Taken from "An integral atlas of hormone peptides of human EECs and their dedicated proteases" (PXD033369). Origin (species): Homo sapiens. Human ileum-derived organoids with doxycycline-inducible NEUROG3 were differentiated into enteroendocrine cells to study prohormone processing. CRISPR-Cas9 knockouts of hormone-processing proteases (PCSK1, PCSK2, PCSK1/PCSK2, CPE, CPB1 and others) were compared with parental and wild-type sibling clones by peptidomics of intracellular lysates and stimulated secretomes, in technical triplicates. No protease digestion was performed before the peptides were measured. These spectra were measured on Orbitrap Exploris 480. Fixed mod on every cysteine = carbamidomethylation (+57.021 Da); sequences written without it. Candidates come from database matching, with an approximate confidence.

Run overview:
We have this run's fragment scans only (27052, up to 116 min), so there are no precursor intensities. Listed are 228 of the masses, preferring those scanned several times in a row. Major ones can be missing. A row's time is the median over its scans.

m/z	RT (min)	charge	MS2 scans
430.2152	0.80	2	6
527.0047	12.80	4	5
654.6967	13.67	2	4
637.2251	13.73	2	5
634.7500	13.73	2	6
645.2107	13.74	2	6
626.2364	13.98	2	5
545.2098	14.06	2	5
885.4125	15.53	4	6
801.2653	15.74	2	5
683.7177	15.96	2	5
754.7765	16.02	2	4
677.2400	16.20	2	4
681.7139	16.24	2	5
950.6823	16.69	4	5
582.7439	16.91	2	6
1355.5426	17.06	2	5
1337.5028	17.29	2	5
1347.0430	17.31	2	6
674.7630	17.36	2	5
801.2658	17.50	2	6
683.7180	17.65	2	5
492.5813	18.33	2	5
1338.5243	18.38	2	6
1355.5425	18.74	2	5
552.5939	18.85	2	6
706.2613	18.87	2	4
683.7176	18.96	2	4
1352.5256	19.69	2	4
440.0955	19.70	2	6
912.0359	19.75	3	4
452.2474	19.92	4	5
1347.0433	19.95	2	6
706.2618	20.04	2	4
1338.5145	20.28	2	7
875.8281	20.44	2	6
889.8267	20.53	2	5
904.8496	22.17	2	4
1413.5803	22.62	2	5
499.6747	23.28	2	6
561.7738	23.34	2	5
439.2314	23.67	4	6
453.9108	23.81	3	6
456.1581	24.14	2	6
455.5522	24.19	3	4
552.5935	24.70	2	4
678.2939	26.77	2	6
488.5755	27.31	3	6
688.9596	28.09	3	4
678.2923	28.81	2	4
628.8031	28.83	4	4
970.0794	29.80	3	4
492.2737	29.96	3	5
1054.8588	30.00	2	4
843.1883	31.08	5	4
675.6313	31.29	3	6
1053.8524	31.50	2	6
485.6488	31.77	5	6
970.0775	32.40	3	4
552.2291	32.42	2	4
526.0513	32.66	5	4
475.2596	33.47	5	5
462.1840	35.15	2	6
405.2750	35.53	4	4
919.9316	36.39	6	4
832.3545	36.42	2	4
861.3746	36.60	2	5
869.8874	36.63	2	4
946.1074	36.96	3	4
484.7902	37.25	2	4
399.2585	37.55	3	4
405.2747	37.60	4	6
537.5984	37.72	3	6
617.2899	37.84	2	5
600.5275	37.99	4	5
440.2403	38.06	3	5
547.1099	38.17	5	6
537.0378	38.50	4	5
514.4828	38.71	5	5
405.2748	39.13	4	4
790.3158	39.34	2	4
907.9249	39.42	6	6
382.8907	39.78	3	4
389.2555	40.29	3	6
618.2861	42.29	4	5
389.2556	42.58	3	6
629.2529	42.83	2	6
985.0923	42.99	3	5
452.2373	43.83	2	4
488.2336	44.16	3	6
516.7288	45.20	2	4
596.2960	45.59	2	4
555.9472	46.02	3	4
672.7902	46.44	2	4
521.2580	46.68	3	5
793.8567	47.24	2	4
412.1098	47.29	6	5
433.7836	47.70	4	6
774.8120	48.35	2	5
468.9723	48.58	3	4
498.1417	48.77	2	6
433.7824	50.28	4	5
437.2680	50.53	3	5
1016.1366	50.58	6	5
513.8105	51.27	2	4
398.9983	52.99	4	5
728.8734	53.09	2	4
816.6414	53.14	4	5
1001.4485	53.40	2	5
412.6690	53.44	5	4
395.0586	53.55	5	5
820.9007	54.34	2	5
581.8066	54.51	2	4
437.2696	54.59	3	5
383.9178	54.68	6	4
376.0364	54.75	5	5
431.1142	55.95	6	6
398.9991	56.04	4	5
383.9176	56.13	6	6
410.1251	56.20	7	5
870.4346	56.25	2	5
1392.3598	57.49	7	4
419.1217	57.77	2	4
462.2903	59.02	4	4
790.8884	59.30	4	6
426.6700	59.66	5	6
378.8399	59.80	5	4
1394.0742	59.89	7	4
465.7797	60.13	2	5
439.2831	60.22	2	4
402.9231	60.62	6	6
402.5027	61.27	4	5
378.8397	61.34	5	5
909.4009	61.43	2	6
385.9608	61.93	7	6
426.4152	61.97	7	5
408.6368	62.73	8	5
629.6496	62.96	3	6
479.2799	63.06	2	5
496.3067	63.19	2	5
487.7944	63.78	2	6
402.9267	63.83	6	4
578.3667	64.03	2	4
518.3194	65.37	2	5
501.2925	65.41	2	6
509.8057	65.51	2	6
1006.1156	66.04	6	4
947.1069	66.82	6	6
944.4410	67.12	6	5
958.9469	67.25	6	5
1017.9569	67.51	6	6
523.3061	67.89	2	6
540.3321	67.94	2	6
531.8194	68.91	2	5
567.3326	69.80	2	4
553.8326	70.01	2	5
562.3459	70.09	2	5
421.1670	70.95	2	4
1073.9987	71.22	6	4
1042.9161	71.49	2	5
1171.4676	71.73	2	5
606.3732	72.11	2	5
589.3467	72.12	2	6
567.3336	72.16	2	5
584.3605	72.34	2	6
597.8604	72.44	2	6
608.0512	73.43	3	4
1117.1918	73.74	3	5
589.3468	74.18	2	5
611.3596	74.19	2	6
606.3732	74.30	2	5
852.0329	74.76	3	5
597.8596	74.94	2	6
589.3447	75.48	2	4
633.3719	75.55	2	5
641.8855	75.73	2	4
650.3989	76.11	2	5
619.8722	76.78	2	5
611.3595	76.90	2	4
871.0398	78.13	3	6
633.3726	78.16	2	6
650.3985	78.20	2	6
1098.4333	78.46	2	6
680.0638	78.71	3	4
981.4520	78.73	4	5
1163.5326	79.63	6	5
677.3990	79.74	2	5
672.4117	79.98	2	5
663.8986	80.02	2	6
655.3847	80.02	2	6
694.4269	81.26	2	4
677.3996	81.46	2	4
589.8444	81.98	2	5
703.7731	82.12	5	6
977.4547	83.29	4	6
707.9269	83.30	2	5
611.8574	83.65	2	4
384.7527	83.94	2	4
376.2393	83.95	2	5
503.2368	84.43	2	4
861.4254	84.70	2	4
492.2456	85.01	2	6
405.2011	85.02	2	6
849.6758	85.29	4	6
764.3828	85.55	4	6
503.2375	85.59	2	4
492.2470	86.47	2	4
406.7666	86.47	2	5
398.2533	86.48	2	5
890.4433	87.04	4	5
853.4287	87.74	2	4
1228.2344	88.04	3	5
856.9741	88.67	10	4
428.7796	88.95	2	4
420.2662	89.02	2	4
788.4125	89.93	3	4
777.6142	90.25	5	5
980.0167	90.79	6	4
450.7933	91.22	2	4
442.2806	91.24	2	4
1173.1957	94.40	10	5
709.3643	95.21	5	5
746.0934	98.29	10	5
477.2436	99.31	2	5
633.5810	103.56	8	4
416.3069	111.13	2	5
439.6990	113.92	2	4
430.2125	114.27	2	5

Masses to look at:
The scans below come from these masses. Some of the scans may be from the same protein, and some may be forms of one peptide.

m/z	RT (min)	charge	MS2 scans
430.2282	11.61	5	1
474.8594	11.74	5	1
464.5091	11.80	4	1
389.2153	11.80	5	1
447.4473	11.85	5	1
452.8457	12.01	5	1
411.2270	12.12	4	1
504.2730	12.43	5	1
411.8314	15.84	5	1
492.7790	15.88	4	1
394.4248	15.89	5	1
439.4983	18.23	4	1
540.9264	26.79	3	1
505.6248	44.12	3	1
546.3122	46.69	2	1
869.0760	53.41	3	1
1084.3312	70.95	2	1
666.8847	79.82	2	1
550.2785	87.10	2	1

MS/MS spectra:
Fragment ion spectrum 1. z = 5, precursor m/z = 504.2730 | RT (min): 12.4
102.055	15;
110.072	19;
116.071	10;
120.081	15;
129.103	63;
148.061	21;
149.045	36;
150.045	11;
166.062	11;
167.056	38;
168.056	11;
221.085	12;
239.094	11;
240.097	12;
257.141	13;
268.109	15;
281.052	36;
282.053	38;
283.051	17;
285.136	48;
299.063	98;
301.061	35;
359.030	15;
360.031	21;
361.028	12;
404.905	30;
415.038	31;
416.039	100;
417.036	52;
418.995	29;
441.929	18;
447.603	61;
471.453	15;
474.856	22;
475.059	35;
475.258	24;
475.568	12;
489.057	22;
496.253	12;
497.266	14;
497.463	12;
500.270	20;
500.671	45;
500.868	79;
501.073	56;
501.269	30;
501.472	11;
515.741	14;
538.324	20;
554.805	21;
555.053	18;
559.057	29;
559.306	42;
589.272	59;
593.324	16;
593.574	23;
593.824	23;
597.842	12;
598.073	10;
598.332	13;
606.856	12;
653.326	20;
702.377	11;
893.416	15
Assignments: 148.061: y1 | 538.324: y9++ | 606.856: y10++ | 404.905: y10+++ | 447.603: y11+++ | 702.377: y18+++ | 474.856: y20^5 | 285.136: b2 | 589.272: b10++ | 653.326: b11++ | 500.270: y4-H2O | 597.842: y10-H2O++ | 598.332: y10-NH3++ | 257.141: a2 | 500.671: p-H2O^5 | 500.868: p-NH3^5 | 102.055: immonium E | 110.072: immonium H | 120.081: immonium F | 475.059: y20^5 isotope | 475.258: y20^5 2nd isotope | 501.073: p-NH3^5 isotope | 501.269: p-NH3^5 2nd isotope | 501.472: p-NH3^5 3rd isotope
Best candidate: FHKYSGREGDKHTLSKKELKE, probability 90%

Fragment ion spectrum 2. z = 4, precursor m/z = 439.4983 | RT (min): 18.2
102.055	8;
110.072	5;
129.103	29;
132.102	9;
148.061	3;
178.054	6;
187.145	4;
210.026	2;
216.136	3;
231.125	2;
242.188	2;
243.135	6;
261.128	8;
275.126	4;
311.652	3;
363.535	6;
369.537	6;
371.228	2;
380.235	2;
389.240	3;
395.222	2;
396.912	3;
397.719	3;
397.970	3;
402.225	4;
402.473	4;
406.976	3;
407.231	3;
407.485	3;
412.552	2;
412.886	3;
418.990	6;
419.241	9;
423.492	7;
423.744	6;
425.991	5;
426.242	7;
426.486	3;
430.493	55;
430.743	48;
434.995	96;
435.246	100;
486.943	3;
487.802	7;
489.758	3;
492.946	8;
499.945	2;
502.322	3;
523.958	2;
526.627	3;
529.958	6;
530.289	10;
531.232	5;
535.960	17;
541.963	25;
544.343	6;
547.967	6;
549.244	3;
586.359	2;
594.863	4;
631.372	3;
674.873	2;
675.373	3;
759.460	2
Assignments: 132.102: y1 | 389.240: y3 | 502.322: y4 | 631.372: y5 | 759.460: y6 | 380.235: y6++ | 487.802: y8++ | 544.343: y9++ | 594.863: y10++ | 396.912: y10+++ | 261.128: b7+++ | 541.963: b14+++ | 243.135: y2-H2O | 371.228: y3-H2O | 586.359: y10-NH3++ | 549.244: b5-H2O | 275.126: b5-H2O++ | 489.758: b9-H2O++ | 674.873: b12-H2O++ | 102.055: a1 | 434.995: p-H2O++++ | 435.246: p-NH3++++ | 216.136: SK internal | 242.188: LK internal | 110.072: immonium H | 675.373: b12-H2O++ isotope
Best candidate: EGDKHTLSKKELKEL, probability 99%

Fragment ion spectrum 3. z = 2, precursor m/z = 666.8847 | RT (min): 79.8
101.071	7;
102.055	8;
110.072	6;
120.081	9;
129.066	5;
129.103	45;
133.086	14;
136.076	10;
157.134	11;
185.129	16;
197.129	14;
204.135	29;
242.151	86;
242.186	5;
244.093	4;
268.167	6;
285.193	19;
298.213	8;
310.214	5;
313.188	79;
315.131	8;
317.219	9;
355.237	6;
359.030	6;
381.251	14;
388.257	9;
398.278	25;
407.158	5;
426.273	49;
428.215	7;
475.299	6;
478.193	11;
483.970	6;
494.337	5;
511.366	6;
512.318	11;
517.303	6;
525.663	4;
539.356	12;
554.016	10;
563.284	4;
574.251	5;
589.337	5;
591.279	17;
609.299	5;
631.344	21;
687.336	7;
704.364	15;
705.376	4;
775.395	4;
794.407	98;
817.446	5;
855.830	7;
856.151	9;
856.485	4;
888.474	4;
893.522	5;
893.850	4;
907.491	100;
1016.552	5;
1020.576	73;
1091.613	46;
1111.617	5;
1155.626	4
Assignments: 204.135: y2 | 317.219: y3 | 388.257: y4 | 517.303: y5 | 631.344: y6 | 794.407: y7 | 907.491: y8 | 1020.576: y9 | 1091.613: y10 | 129.066: b2 | 242.151: b3 | 313.188: b4 | 426.273: b5 | 539.356: b6 | 1016.552: b10 | 1111.617: b11-H2O | 101.071: a2 | 285.193: a4 | 398.278: a5 | 157.134: AL-CO internal | 185.129: AL internal | 242.186: LK internal | 244.093: NE internal | 298.213: LAL internal | 315.131: NEA internal | 407.158: YNE internal | 428.215: NEAL internal | 478.193: YNEA internal | 102.055: immonium E | 136.076: immonium Y
Best candidate: GALALIYNEALKG, probability 99%

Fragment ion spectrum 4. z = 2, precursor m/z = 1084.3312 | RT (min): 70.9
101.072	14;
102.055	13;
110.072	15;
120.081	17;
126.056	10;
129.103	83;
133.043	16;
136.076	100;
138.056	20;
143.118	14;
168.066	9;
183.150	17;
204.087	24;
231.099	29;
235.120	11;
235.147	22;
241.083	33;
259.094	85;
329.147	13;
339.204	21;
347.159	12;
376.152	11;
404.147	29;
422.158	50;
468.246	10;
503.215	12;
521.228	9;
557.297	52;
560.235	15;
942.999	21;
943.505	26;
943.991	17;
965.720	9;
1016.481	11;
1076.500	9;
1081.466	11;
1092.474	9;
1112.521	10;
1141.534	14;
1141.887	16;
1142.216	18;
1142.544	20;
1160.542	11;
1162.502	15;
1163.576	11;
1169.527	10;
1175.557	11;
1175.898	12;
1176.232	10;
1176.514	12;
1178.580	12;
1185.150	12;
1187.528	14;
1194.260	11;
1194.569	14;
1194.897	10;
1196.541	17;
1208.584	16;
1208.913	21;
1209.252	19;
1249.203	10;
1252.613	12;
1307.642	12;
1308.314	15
Assignments: -
Best candidate: no reliable match

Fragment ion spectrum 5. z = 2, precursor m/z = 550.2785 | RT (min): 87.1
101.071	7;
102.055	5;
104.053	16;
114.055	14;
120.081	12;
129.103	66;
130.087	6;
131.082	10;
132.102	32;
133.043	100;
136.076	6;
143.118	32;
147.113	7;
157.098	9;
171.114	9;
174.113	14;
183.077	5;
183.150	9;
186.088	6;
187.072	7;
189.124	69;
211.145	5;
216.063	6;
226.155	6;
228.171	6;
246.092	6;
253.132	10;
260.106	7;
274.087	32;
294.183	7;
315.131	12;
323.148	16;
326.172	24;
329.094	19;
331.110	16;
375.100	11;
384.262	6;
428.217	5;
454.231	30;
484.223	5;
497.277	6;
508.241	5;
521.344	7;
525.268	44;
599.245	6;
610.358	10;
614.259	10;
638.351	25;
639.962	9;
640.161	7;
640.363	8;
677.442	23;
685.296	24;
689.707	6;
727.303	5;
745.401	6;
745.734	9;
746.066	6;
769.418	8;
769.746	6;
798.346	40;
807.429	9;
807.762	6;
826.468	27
Assignments: 132.102: y1 | 189.124: y2 | 826.468: y8 | 114.055: b1 | 274.087: b2 | 484.223: b4 | 599.245: b5 | 727.303: b6 | 798.346: b7 | 171.114: y2-H2O | 246.092: a2 | 315.131: DQA internal | 326.172: PLD internal | 428.217: LDQA internal | 454.231: PLDQ internal | 525.268: PLDQA internal | 638.351: PLDQAI internal | 101.071: immonium Q | 133.043: immonium C(cam)
Best candidate: (+42.01)-ACPLDQAIGL, probability 99%

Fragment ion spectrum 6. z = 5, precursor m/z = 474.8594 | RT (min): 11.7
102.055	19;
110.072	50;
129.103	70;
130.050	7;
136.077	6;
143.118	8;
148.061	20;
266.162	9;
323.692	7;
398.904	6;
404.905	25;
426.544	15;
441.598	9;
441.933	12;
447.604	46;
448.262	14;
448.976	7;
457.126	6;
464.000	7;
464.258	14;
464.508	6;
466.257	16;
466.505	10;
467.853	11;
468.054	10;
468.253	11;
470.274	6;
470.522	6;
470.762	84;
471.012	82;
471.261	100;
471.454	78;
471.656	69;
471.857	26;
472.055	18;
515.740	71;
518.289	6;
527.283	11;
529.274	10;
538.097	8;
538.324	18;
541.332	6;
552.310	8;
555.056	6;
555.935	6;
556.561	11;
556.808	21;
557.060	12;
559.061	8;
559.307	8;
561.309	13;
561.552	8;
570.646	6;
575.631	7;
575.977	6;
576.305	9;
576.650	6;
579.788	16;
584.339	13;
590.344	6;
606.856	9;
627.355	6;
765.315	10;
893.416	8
Against scan 1, this peptide measures about 147.07 Da lighter. Shared peaks include that scan's y1, y9++, y10++, y10+++ and y11+++. Moved by the same mass, divided by the ion's charge: scan 1's b10++ to 515.740 (b9++ here), b11++ to 579.788 (b10++ here).
Assignments: 148.061: y1 | 518.289: y4 | 323.692: y5++ | 538.324: y9++ | 606.856: y10++ | 404.905: y10+++ | 447.604: y11+++ | 266.162: b2 | 515.740: b9++ | 579.788: b10++ | 575.631: b15+++ | 130.050: y1-H2O | 471.261: p-H2O^5 | 471.454: p-NH3^5 | 102.055: immonium E | 110.072: immonium H | 136.077: immonium Y | 471.656: p-NH3^5 isotope | 471.857: p-NH3^5 2nd isotope | 472.055: p-NH3^5 3rd isotope
Best candidate: HKYSGREGDKHTLSKKELKE, probability 90%

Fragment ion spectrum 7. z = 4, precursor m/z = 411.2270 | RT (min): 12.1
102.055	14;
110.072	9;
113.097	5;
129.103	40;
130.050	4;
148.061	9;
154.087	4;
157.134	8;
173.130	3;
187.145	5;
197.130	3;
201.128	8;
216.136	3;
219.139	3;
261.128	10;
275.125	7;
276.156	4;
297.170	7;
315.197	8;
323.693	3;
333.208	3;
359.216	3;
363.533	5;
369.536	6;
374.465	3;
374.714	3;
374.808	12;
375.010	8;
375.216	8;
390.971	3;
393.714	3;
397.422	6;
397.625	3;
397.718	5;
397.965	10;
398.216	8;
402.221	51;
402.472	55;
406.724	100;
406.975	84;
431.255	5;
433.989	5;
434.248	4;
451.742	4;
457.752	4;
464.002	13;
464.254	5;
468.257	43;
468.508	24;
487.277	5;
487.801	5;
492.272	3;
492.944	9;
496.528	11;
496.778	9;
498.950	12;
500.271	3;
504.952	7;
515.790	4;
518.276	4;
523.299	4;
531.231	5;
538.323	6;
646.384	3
Relative to scan 2, the neutral mass is about 113.09 Da lighter. Recurring here: that scan's b7+++. Shifted by that mass, divided by the ion's charge: scan 2's y3 to 276.156 (y2 here), y5 to 518.276 (y4 here), y6 to 646.384 (y5 here), y6++ to 323.693 (y5++ here), y8++ to 431.255 (y7++ here).
Assignments: 148.061: y1 | 276.156: y2 | 518.276: y4 | 646.384: y5 | 323.693: y5++ | 431.255: y7++ | 487.801: y8++ | 538.323: y9++ | 359.216: y9+++ | 504.952: y13+++ | 261.128: b7+++ | 498.950: b13+++ | 130.050: y1-H2O | 500.271: y4-H2O | 275.125: b5-H2O++ | 102.055: a1 | 406.724: p-H2O++++ | 406.975: p-NH3++++ | 110.072: immonium H
Best candidate: EGDKHTLSKKELKE, probability 99%

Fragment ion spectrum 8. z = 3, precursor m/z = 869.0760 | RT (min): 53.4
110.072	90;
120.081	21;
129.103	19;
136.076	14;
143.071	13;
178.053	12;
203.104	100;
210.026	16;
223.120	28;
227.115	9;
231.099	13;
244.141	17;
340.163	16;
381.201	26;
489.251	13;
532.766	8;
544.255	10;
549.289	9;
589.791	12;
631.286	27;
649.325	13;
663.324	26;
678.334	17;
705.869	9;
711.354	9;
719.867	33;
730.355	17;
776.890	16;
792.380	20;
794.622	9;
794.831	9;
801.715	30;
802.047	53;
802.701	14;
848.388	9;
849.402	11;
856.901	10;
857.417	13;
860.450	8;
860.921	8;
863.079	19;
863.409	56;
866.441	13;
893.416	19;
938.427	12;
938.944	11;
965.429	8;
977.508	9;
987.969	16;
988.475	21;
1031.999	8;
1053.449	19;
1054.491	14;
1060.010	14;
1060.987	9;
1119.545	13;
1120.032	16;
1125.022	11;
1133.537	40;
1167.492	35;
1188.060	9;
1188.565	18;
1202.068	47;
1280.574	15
Assignments: 203.104: y2 | 340.163: y3 | 544.255: y5 | 631.286: y6 | 730.355: y7 | 893.416: y8 | 1053.449: y9 | 1167.492: y10 | 1280.574: y11 | 244.141: b2 | 381.201: b3 | 549.289: b5 | 678.334: b6 | 792.380: b7 | 849.402: b8 | 977.508: b9 | 489.251: b9++ | 532.766: b10++ | 589.791: b11++ | 663.324: b12++ | 719.867: b13++ | 776.890: b14++ | 856.901: b15++ | 938.427: b16++ | 987.969: b17++ | 1060.010: b19++ | 1133.537: b20++ | 1202.068: b21++ | 227.115: b2-NH3 | 711.354: b13-NH3++ | 848.388: b15-NH3++ | 1125.022: b20-NH3++ | 863.079: p-H2O+++ | 863.409: p-NH3+++ | 110.072: immonium H | 120.081: immonium F | 136.076: immonium Y | 988.475: b17++ isotope
Best candidate: SRHPAENGKSNFLNCYVSGFHPS, probability 99%

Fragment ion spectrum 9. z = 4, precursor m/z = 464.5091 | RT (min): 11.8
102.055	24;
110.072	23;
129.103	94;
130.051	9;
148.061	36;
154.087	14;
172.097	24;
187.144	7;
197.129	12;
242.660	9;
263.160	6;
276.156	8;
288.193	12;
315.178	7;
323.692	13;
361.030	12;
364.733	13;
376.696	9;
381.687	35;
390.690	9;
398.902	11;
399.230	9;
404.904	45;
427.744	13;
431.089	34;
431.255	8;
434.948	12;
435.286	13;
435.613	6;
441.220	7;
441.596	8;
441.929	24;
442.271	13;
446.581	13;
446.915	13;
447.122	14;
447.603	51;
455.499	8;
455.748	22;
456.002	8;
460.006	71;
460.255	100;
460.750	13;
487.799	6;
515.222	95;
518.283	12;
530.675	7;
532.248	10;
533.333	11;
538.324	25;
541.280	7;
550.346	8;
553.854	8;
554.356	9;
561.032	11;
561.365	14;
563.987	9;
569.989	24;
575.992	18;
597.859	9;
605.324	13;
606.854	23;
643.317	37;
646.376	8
Compared with scan 7, this peptide measures about 213.13 Da heavier. Shared peaks include scan 7's y1, y2, y4, y5, y5++, y7++, y8++ and y9++. Shifted by that mass, divided by the ion's charge: scan 7's b13+++ to 569.989 (b15+++ here).
Assignments: 148.061: y1 | 276.156: y2 | 518.283: y4 | 646.376: y5 | 323.692: y5++ | 431.255: y7++ | 487.799: y8++ | 538.324: y9++ | 606.854: y10++ | 404.904: y10+++ | 447.603: y11+++ | 515.222: b5 | 643.317: b6 | 390.690: b7++ | 441.220: b8++ | 541.280: b10++ | 605.324: b11++ | 446.581: b12+++ | 569.989: b15+++ | 130.051: y1-H2O | 381.687: b7-H2O++ | 315.178: a3 | 460.006: p-H2O++++ | 460.255: p-NH3++++ | 102.055: immonium E | 110.072: immonium H | 446.915: b12+++ isotope
Best candidate: GREGDKHTLSKKELKE, probability 99%

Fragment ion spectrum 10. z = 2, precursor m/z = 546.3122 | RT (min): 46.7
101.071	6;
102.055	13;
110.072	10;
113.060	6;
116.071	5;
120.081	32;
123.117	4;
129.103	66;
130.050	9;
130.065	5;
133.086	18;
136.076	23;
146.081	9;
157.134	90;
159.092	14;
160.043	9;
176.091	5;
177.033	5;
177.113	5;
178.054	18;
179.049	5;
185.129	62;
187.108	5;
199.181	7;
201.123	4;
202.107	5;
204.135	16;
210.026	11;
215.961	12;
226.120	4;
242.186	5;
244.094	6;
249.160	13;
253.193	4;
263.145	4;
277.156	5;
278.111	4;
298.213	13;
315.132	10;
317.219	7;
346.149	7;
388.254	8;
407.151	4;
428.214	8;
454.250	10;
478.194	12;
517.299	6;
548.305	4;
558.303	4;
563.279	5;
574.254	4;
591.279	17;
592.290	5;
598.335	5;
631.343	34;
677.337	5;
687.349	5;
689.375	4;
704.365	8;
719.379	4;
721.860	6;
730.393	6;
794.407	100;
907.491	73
Relative to scan 3, the neutral mass is about 241.14 Da lighter. Shared peaks include that scan's y2, y3, y4, y5, y6, y7 and y8. Moved by the same mass: that scan's b5 to 185.129 (b2 here), b6 to 298.213 (b3 here).
Assignments: 204.135: y2 | 317.219: y3 | 388.254: y4 | 517.299: y5 | 631.343: y6 | 794.407: y7 | 907.491: y8 | 454.250: y8++ | 185.129: b2 | 298.213: b3 | 704.365: b6 | 187.108: y2-NH3 | 157.134: a2 | 242.186: LK internal | 244.094: NE internal | 249.160: IY-CO internal | 277.156: IY internal | 315.132: NEA internal | 428.214: NEAL internal | 478.194: YNEA internal | 102.055: immonium E | 136.076: immonium Y
Best candidate: ALIYNEALKG, probability 99%

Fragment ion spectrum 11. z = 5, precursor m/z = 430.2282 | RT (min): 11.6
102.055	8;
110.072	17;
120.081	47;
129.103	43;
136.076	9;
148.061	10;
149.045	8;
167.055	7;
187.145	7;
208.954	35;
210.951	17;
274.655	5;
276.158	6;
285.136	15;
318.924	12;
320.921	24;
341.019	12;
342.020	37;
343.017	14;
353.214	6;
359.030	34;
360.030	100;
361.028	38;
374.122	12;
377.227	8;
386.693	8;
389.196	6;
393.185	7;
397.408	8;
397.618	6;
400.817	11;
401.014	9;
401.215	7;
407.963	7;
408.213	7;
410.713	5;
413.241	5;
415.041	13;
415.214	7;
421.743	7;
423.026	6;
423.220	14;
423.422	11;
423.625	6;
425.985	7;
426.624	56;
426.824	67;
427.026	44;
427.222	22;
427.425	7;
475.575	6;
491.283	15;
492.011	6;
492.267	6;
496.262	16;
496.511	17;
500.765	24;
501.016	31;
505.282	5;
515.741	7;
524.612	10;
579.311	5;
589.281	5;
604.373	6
Against scan 1, this peptide measures about 370.22 Da lighter. The peaks in common include scan 1's b2, b10++ and y1. Moved by the same mass, divided by the ion's charge: that scan's y9++ to 353.214 (y6++ here), y10++ to 421.743 (y7++ here), y20^5 to 400.817 (y17^5 here).
Assignments: 148.061: y1 | 276.158: y2 | 491.283: y4 | 604.373: y5 | 353.214: y6++ | 421.743: y7++ | 524.612: y14+++ | 400.817: y17^5 | 285.136: b2 | 589.281: b10++ | 393.185: b10+++ | 426.624: p-H2O^5 | 426.824: p-NH3^5 | 102.055: immonium E | 110.072: immonium H | 120.081: immonium F | 136.076: immonium Y | 401.014: y17^5 isotope | 401.215: y17^5 2nd isotope | 427.026: p-NH3^5 isotope
Best candidate: FHKYSGREGDKHTLSKKE, probability 99%

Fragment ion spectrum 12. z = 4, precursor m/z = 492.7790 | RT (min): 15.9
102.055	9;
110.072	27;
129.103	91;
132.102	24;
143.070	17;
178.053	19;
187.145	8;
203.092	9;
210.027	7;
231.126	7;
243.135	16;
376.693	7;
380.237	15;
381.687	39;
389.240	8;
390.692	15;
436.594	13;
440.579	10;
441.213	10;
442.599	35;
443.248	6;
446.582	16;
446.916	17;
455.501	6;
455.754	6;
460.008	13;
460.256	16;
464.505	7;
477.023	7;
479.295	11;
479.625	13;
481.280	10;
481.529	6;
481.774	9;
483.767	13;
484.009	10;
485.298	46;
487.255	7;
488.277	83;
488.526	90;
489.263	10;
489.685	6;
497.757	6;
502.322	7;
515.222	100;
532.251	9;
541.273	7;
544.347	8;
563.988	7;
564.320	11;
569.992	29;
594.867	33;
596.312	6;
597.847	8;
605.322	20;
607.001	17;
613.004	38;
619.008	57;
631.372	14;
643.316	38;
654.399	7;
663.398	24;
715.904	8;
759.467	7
Against scan 9, this peptide measures about 113.08 Da heavier. Recurring here: that scan's b5, b6, b7++, b8++, b10++, b11++, b12+++ and b15+++. Moved by the same mass, divided by the ion's charge: scan 9's y2 to 389.240 (y3 here), y4 to 631.372 (y5 here), y5 to 759.467 (y6 here), y5++ to 380.237 (y6++ here), y8++ to 544.347 (y9++ here).
Assignments: 132.102: y1 | 389.240: y3 | 502.322: y4 | 631.372: y5 | 759.467: y6 | 380.237: y6++ | 544.347: y9++ | 594.867: y10++ | 663.398: y11++ | 442.599: y11+++ | 485.298: y12+++ | 515.222: b5 | 643.316: b6 | 390.692: b7++ | 441.213: b8++ | 497.757: b9++ | 541.273: b10++ | 605.322: b11++ | 446.582: b12+++ | 569.992: b15+++ | 613.004: b16+++ | 243.135: y2-H2O | 654.399: y11-H2O++ | 381.687: b7-H2O++ | 596.312: b11-H2O++ | 488.277: p-H2O++++ | 488.526: p-NH3++++ | 102.055: immonium E | 110.072: immonium H | 446.916: b12+++ isotope
Best candidate: GREGDKHTLSKKELKEL, probability 99%

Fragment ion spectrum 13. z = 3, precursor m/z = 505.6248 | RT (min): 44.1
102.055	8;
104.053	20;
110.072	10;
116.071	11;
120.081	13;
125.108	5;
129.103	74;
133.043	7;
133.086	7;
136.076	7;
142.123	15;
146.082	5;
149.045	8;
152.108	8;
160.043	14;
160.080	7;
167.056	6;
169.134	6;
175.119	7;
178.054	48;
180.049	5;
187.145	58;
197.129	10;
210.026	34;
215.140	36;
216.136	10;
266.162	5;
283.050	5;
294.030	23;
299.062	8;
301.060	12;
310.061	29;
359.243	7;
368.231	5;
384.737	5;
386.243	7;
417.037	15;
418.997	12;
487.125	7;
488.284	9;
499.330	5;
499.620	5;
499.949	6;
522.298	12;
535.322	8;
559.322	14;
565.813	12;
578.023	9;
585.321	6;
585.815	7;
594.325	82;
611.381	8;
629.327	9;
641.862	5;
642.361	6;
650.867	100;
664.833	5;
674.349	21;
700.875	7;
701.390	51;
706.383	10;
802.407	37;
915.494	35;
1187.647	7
Assignments: 175.119: y1 | 359.243: y3 | 488.284: y4 | 559.322: y5 | 674.349: y6 | 802.407: y7 | 915.494: y8 | 522.298: y9++ | 565.813: y10++ | 1187.647: y11 | 594.325: y11++ | 650.867: y12++ | 701.390: y13++ | 215.140: b2 | 585.321: y11-H2O++ | 585.815: y11-NH3++ | 641.862: y12-H2O++ | 197.129: b2-H2O | 187.145: a2 | 499.620: p-H2O+++ | 499.949: p-NH3+++ | 216.136: SK internal | 386.243: IGSK internal | 102.055: immonium E | 642.361: y12-H2O++ isotope
Best candidate: LTIGSKLQDAEIAR, probability 99%

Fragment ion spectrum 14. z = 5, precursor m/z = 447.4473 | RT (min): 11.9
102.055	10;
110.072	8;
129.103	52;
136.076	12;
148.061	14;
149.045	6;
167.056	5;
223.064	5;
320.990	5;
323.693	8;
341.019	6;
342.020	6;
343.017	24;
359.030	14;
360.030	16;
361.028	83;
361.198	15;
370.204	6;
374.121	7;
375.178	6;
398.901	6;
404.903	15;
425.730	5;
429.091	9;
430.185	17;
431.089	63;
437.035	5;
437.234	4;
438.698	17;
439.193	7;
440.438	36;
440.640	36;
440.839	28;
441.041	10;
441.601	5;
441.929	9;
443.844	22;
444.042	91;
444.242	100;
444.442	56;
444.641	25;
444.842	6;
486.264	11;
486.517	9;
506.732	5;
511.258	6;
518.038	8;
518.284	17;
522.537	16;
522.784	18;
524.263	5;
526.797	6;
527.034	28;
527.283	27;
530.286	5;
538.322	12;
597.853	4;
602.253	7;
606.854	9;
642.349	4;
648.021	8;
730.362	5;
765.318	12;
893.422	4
Relative to scan 6, this peptide measures about 137.06 Da lighter. Shared peaks include scan 6's y1, y4, y5++, y9++, y10++ and y10+++. Moved by the same mass, divided by the ion's charge: scan 6's b10++ to 511.258 (b9++ here).
Assignments: 148.061: y1 | 518.284: y4 | 323.693: y5++ | 538.322: y9++ | 606.854: y10++ | 404.903: y10+++ | 648.021: y17+++ | 893.422: b8 | 511.258: b9++ | 730.362: b13++ | 597.853: y10-H2O++ | 438.698: b8-NH3++ | 443.844: p-H2O^5 | 444.042: p-NH3^5 | 102.055: immonium E | 110.072: immonium H | 136.076: immonium Y | 444.242: p-NH3^5 isotope | 444.442: p-NH3^5 2nd isotope | 444.641: p-NH3^5 3rd isotope
Best candidate: KYSGREGDKHTLSKKELKE, probability 90%

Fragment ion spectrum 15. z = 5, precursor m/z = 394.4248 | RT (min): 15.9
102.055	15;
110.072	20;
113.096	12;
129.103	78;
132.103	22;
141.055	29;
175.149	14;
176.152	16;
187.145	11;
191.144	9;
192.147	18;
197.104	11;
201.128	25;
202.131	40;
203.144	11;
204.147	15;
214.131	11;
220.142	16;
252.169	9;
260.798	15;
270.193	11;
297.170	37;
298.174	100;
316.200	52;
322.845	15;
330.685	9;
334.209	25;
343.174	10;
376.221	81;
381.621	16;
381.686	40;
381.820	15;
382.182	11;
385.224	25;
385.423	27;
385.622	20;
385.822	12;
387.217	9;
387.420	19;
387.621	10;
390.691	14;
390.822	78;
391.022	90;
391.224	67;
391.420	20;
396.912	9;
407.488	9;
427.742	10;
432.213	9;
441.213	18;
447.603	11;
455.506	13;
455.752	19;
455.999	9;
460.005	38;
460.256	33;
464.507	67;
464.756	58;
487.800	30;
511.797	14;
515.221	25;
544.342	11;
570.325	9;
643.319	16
Same neutral mass as scan 12, in a different charge state and at about the same time. Shared peaks include scan 12's b5, b6, b7++, b8++, y1 and y9++.
Assignments: 132.103: y1 | 487.800: y8++ | 544.342: y9++ | 396.912: y10+++ | 214.131: b2 | 343.174: b3 | 515.221: b5 | 643.319: b6 | 390.691: b7++ | 260.798: b7+++ | 441.213: b8++ | 197.104: b2-NH3 | 382.182: b4-H2O | 381.686: b7-H2O++ | 432.213: b8-H2O++ | 390.822: p-H2O^5 | 391.022: p-NH3^5 | 102.055: immonium E | 110.072: immonium H | 391.224: p-NH3^5 isotope
Best candidate: GREGDKHTLSKKELKEL, probability 99%

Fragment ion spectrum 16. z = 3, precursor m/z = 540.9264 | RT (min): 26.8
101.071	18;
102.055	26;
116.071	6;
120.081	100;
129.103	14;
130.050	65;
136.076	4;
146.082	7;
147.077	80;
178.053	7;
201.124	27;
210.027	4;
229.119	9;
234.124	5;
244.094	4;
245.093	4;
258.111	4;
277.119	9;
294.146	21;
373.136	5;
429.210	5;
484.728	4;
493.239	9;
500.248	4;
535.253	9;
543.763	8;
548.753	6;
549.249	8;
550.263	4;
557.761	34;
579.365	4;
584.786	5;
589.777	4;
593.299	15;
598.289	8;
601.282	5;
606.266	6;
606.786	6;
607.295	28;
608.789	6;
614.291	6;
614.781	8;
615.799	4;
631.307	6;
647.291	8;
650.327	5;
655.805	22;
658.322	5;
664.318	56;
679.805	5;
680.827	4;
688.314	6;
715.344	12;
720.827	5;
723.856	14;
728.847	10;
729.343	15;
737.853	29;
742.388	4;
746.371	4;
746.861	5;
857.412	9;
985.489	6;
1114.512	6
Assignments: 147.077: y1 | 294.146: y2 | 229.119: b2 | 500.248: b4 | 614.291: b5 | 742.388: b6 | 857.412: b7 | 429.210: b7++ | 493.239: b8++ | 1114.512: b9 | 557.761: b9++ | 607.295: b10++ | 664.318: b11++ | 737.853: b12++ | 130.050: y1-NH3 | 277.119: y2-NH3 | 688.314: y11-NH3++ | 484.728: b8-NH3++ | 548.753: b9-H2O++ | 549.249: b9-NH3++ | 598.289: b10-H2O++ | 655.805: b11-NH3++ | 728.847: b12-H2O++ | 729.343: b12-NH3++ | 201.124: a2 | 535.253: p-NH3+++ | 244.094: DQ internal | 258.111: QE internal | 373.136: DQE internal | 101.071: immonium Q | 102.055: immonium E | 120.081: immonium F
Best candidate: DLDRNKDQEVNFQ, probability 99%

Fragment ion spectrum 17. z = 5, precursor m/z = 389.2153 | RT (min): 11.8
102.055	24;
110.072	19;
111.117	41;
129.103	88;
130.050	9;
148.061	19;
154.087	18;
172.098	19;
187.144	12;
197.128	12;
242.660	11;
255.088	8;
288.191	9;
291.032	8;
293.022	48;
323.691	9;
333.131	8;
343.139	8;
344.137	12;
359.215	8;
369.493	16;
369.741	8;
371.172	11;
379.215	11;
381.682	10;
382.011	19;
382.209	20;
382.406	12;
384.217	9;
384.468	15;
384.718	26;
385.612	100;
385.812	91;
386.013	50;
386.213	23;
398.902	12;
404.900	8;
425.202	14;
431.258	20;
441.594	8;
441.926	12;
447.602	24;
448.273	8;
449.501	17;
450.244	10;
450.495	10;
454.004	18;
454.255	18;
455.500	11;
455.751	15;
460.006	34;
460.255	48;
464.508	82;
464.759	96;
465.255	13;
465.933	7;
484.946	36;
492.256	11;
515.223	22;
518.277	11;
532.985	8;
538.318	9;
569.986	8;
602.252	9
Relative to scan 9, the neutral mass is about 87.03 Da heavier. Recurring here: that scan's y1, y4, y5++, y7++, y9++, y10+++ and y11+++. Shifted by that mass: that scan's b5 to 602.252 (b6 here).
Assignments: 148.061: y1 | 518.277: y4 | 323.691: y5++ | 431.258: y7++ | 538.318: y9++ | 359.215: y9+++ | 404.900: y10+++ | 447.602: y11+++ | 602.252: b6 | 130.050: y1-H2O | 425.202: b8-H2O++ | 385.612: p-H2O^5 | 385.812: p-NH3^5 | 102.055: immonium E | 110.072: immonium H | 386.013: p-NH3^5 isotope | 386.213: p-NH3^5 2nd isotope
Best candidate: SGREGDKHTLSKKELKE, probability 90%

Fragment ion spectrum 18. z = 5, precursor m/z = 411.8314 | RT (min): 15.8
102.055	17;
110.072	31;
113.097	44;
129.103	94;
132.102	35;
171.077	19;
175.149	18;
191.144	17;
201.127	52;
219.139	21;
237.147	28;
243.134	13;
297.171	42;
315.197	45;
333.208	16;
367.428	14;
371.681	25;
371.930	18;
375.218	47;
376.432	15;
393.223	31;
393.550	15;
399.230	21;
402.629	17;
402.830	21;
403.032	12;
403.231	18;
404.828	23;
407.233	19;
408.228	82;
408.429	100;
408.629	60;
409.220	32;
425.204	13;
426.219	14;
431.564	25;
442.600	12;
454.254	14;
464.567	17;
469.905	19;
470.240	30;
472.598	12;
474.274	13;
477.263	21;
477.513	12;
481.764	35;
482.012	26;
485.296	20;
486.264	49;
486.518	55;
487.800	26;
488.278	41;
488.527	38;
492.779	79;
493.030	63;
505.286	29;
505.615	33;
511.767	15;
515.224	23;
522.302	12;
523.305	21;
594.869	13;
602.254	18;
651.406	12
Compared with scan 15, this peptide measures about 87.03 Da heavier. Recurring here: scan 15's y1 and y8++. Shifted by that mass: scan 15's b5 to 602.254 (b6 here).
Assignments: 132.102: y1 | 487.800: y8++ | 594.869: y10++ | 442.600: y11+++ | 485.296: y12+++ | 602.254: b6 | 243.134: y2-H2O | 425.204: b8-H2O++ | 408.228: p-H2O^5 | 408.429: p-NH3^5 | 102.055: immonium E | 110.072: immonium H | 408.629: p-NH3^5 isotope
Best candidate: SGREGDKHTLSKKELKEL, probability 90%

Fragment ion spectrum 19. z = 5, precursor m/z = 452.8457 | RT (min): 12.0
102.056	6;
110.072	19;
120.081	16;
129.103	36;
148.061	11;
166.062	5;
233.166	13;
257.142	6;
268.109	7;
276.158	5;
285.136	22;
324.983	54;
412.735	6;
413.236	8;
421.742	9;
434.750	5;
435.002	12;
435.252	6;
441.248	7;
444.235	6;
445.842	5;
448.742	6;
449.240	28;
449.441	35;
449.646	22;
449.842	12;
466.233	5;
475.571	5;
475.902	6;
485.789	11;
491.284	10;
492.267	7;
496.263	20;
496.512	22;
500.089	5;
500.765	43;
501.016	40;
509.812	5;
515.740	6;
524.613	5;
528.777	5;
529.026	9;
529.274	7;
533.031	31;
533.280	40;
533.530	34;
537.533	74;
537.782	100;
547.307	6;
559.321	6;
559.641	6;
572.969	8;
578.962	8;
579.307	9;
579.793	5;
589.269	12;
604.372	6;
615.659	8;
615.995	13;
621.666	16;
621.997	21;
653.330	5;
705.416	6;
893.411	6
Compared with scan 11, the neutral mass is about 113.09 Da heavier. Recurring here: scan 11's y1, y2, y4, y5, y7++ and y14+++.
Assignments: 148.061: y1 | 276.158: y2 | 491.284: y4 | 604.372: y5 | 705.416: y6 | 421.742: y7++ | 485.789: y8++ | 524.613: y14+++ | 578.962: y15+++ | 621.666: y16+++ | 412.735: y7-H2O++ | 579.793: b10-NH3++ | 233.166: a2 | 449.240: p-H2O^5 | 449.441: p-NH3^5 | 102.056: immonium E | 110.072: immonium H | 120.081: immonium F | 449.646: p-NH3^5 isotope | 449.842: p-NH3^5 2nd isotope | 621.997: y16+++ isotope
Best candidate: IFHKYSGREGDKHTLSKKE, probability 99%

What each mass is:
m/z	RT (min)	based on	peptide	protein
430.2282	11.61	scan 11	FHKYSGREGDKHTLSKKE	S100A6
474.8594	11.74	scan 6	HKYSGREGDKHTLSKKELKE	S100A6
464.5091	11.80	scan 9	GREGDKHTLSKKELKE	S100A6
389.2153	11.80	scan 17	SGREGDKHTLSKKELKE	S100A6
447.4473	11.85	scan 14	KYSGREGDKHTLSKKELKE	S100A6
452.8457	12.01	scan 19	IFHKYSGREGDKHTLSKKE	S100A6
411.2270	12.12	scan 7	EGDKHTLSKKELKE	S100A6
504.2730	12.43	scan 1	FHKYSGREGDKHTLSKKELKE	S100A6
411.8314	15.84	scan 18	SGREGDKHTLSKKELKEL	S100A6
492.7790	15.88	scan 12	GREGDKHTLSKKELKEL	S100A6
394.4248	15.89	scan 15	GREGDKHTLSKKELKEL	S100A6
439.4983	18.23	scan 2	EGDKHTLSKKELKEL	S100A6
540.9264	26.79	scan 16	DLDRNKDQEVNFQ	S100A6
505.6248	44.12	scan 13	LTIGSKLQDAEIAR	S100A6
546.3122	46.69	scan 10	ALIYNEALKG	S100A6
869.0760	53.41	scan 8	SRHPAENGKSNFLNCYVSGFHPS	B2M
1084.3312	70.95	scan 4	unassigned	-
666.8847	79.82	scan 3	GALALIYNEALKG	S100A6
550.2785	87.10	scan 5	(+42.01)-ACPLDQAIGL	S100A6

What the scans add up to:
- Scans 1, 2, 3, 5, 6, 7, 9, 10, 11, 12, 13, 14, 15, 16, 17, 18 and 19: 16 peptides of Protein S100-A6 (S100A6, P06703). These scans cover residues 2-11, 15-37, 42-55, 59-71 and 78-90 of its 90 residues.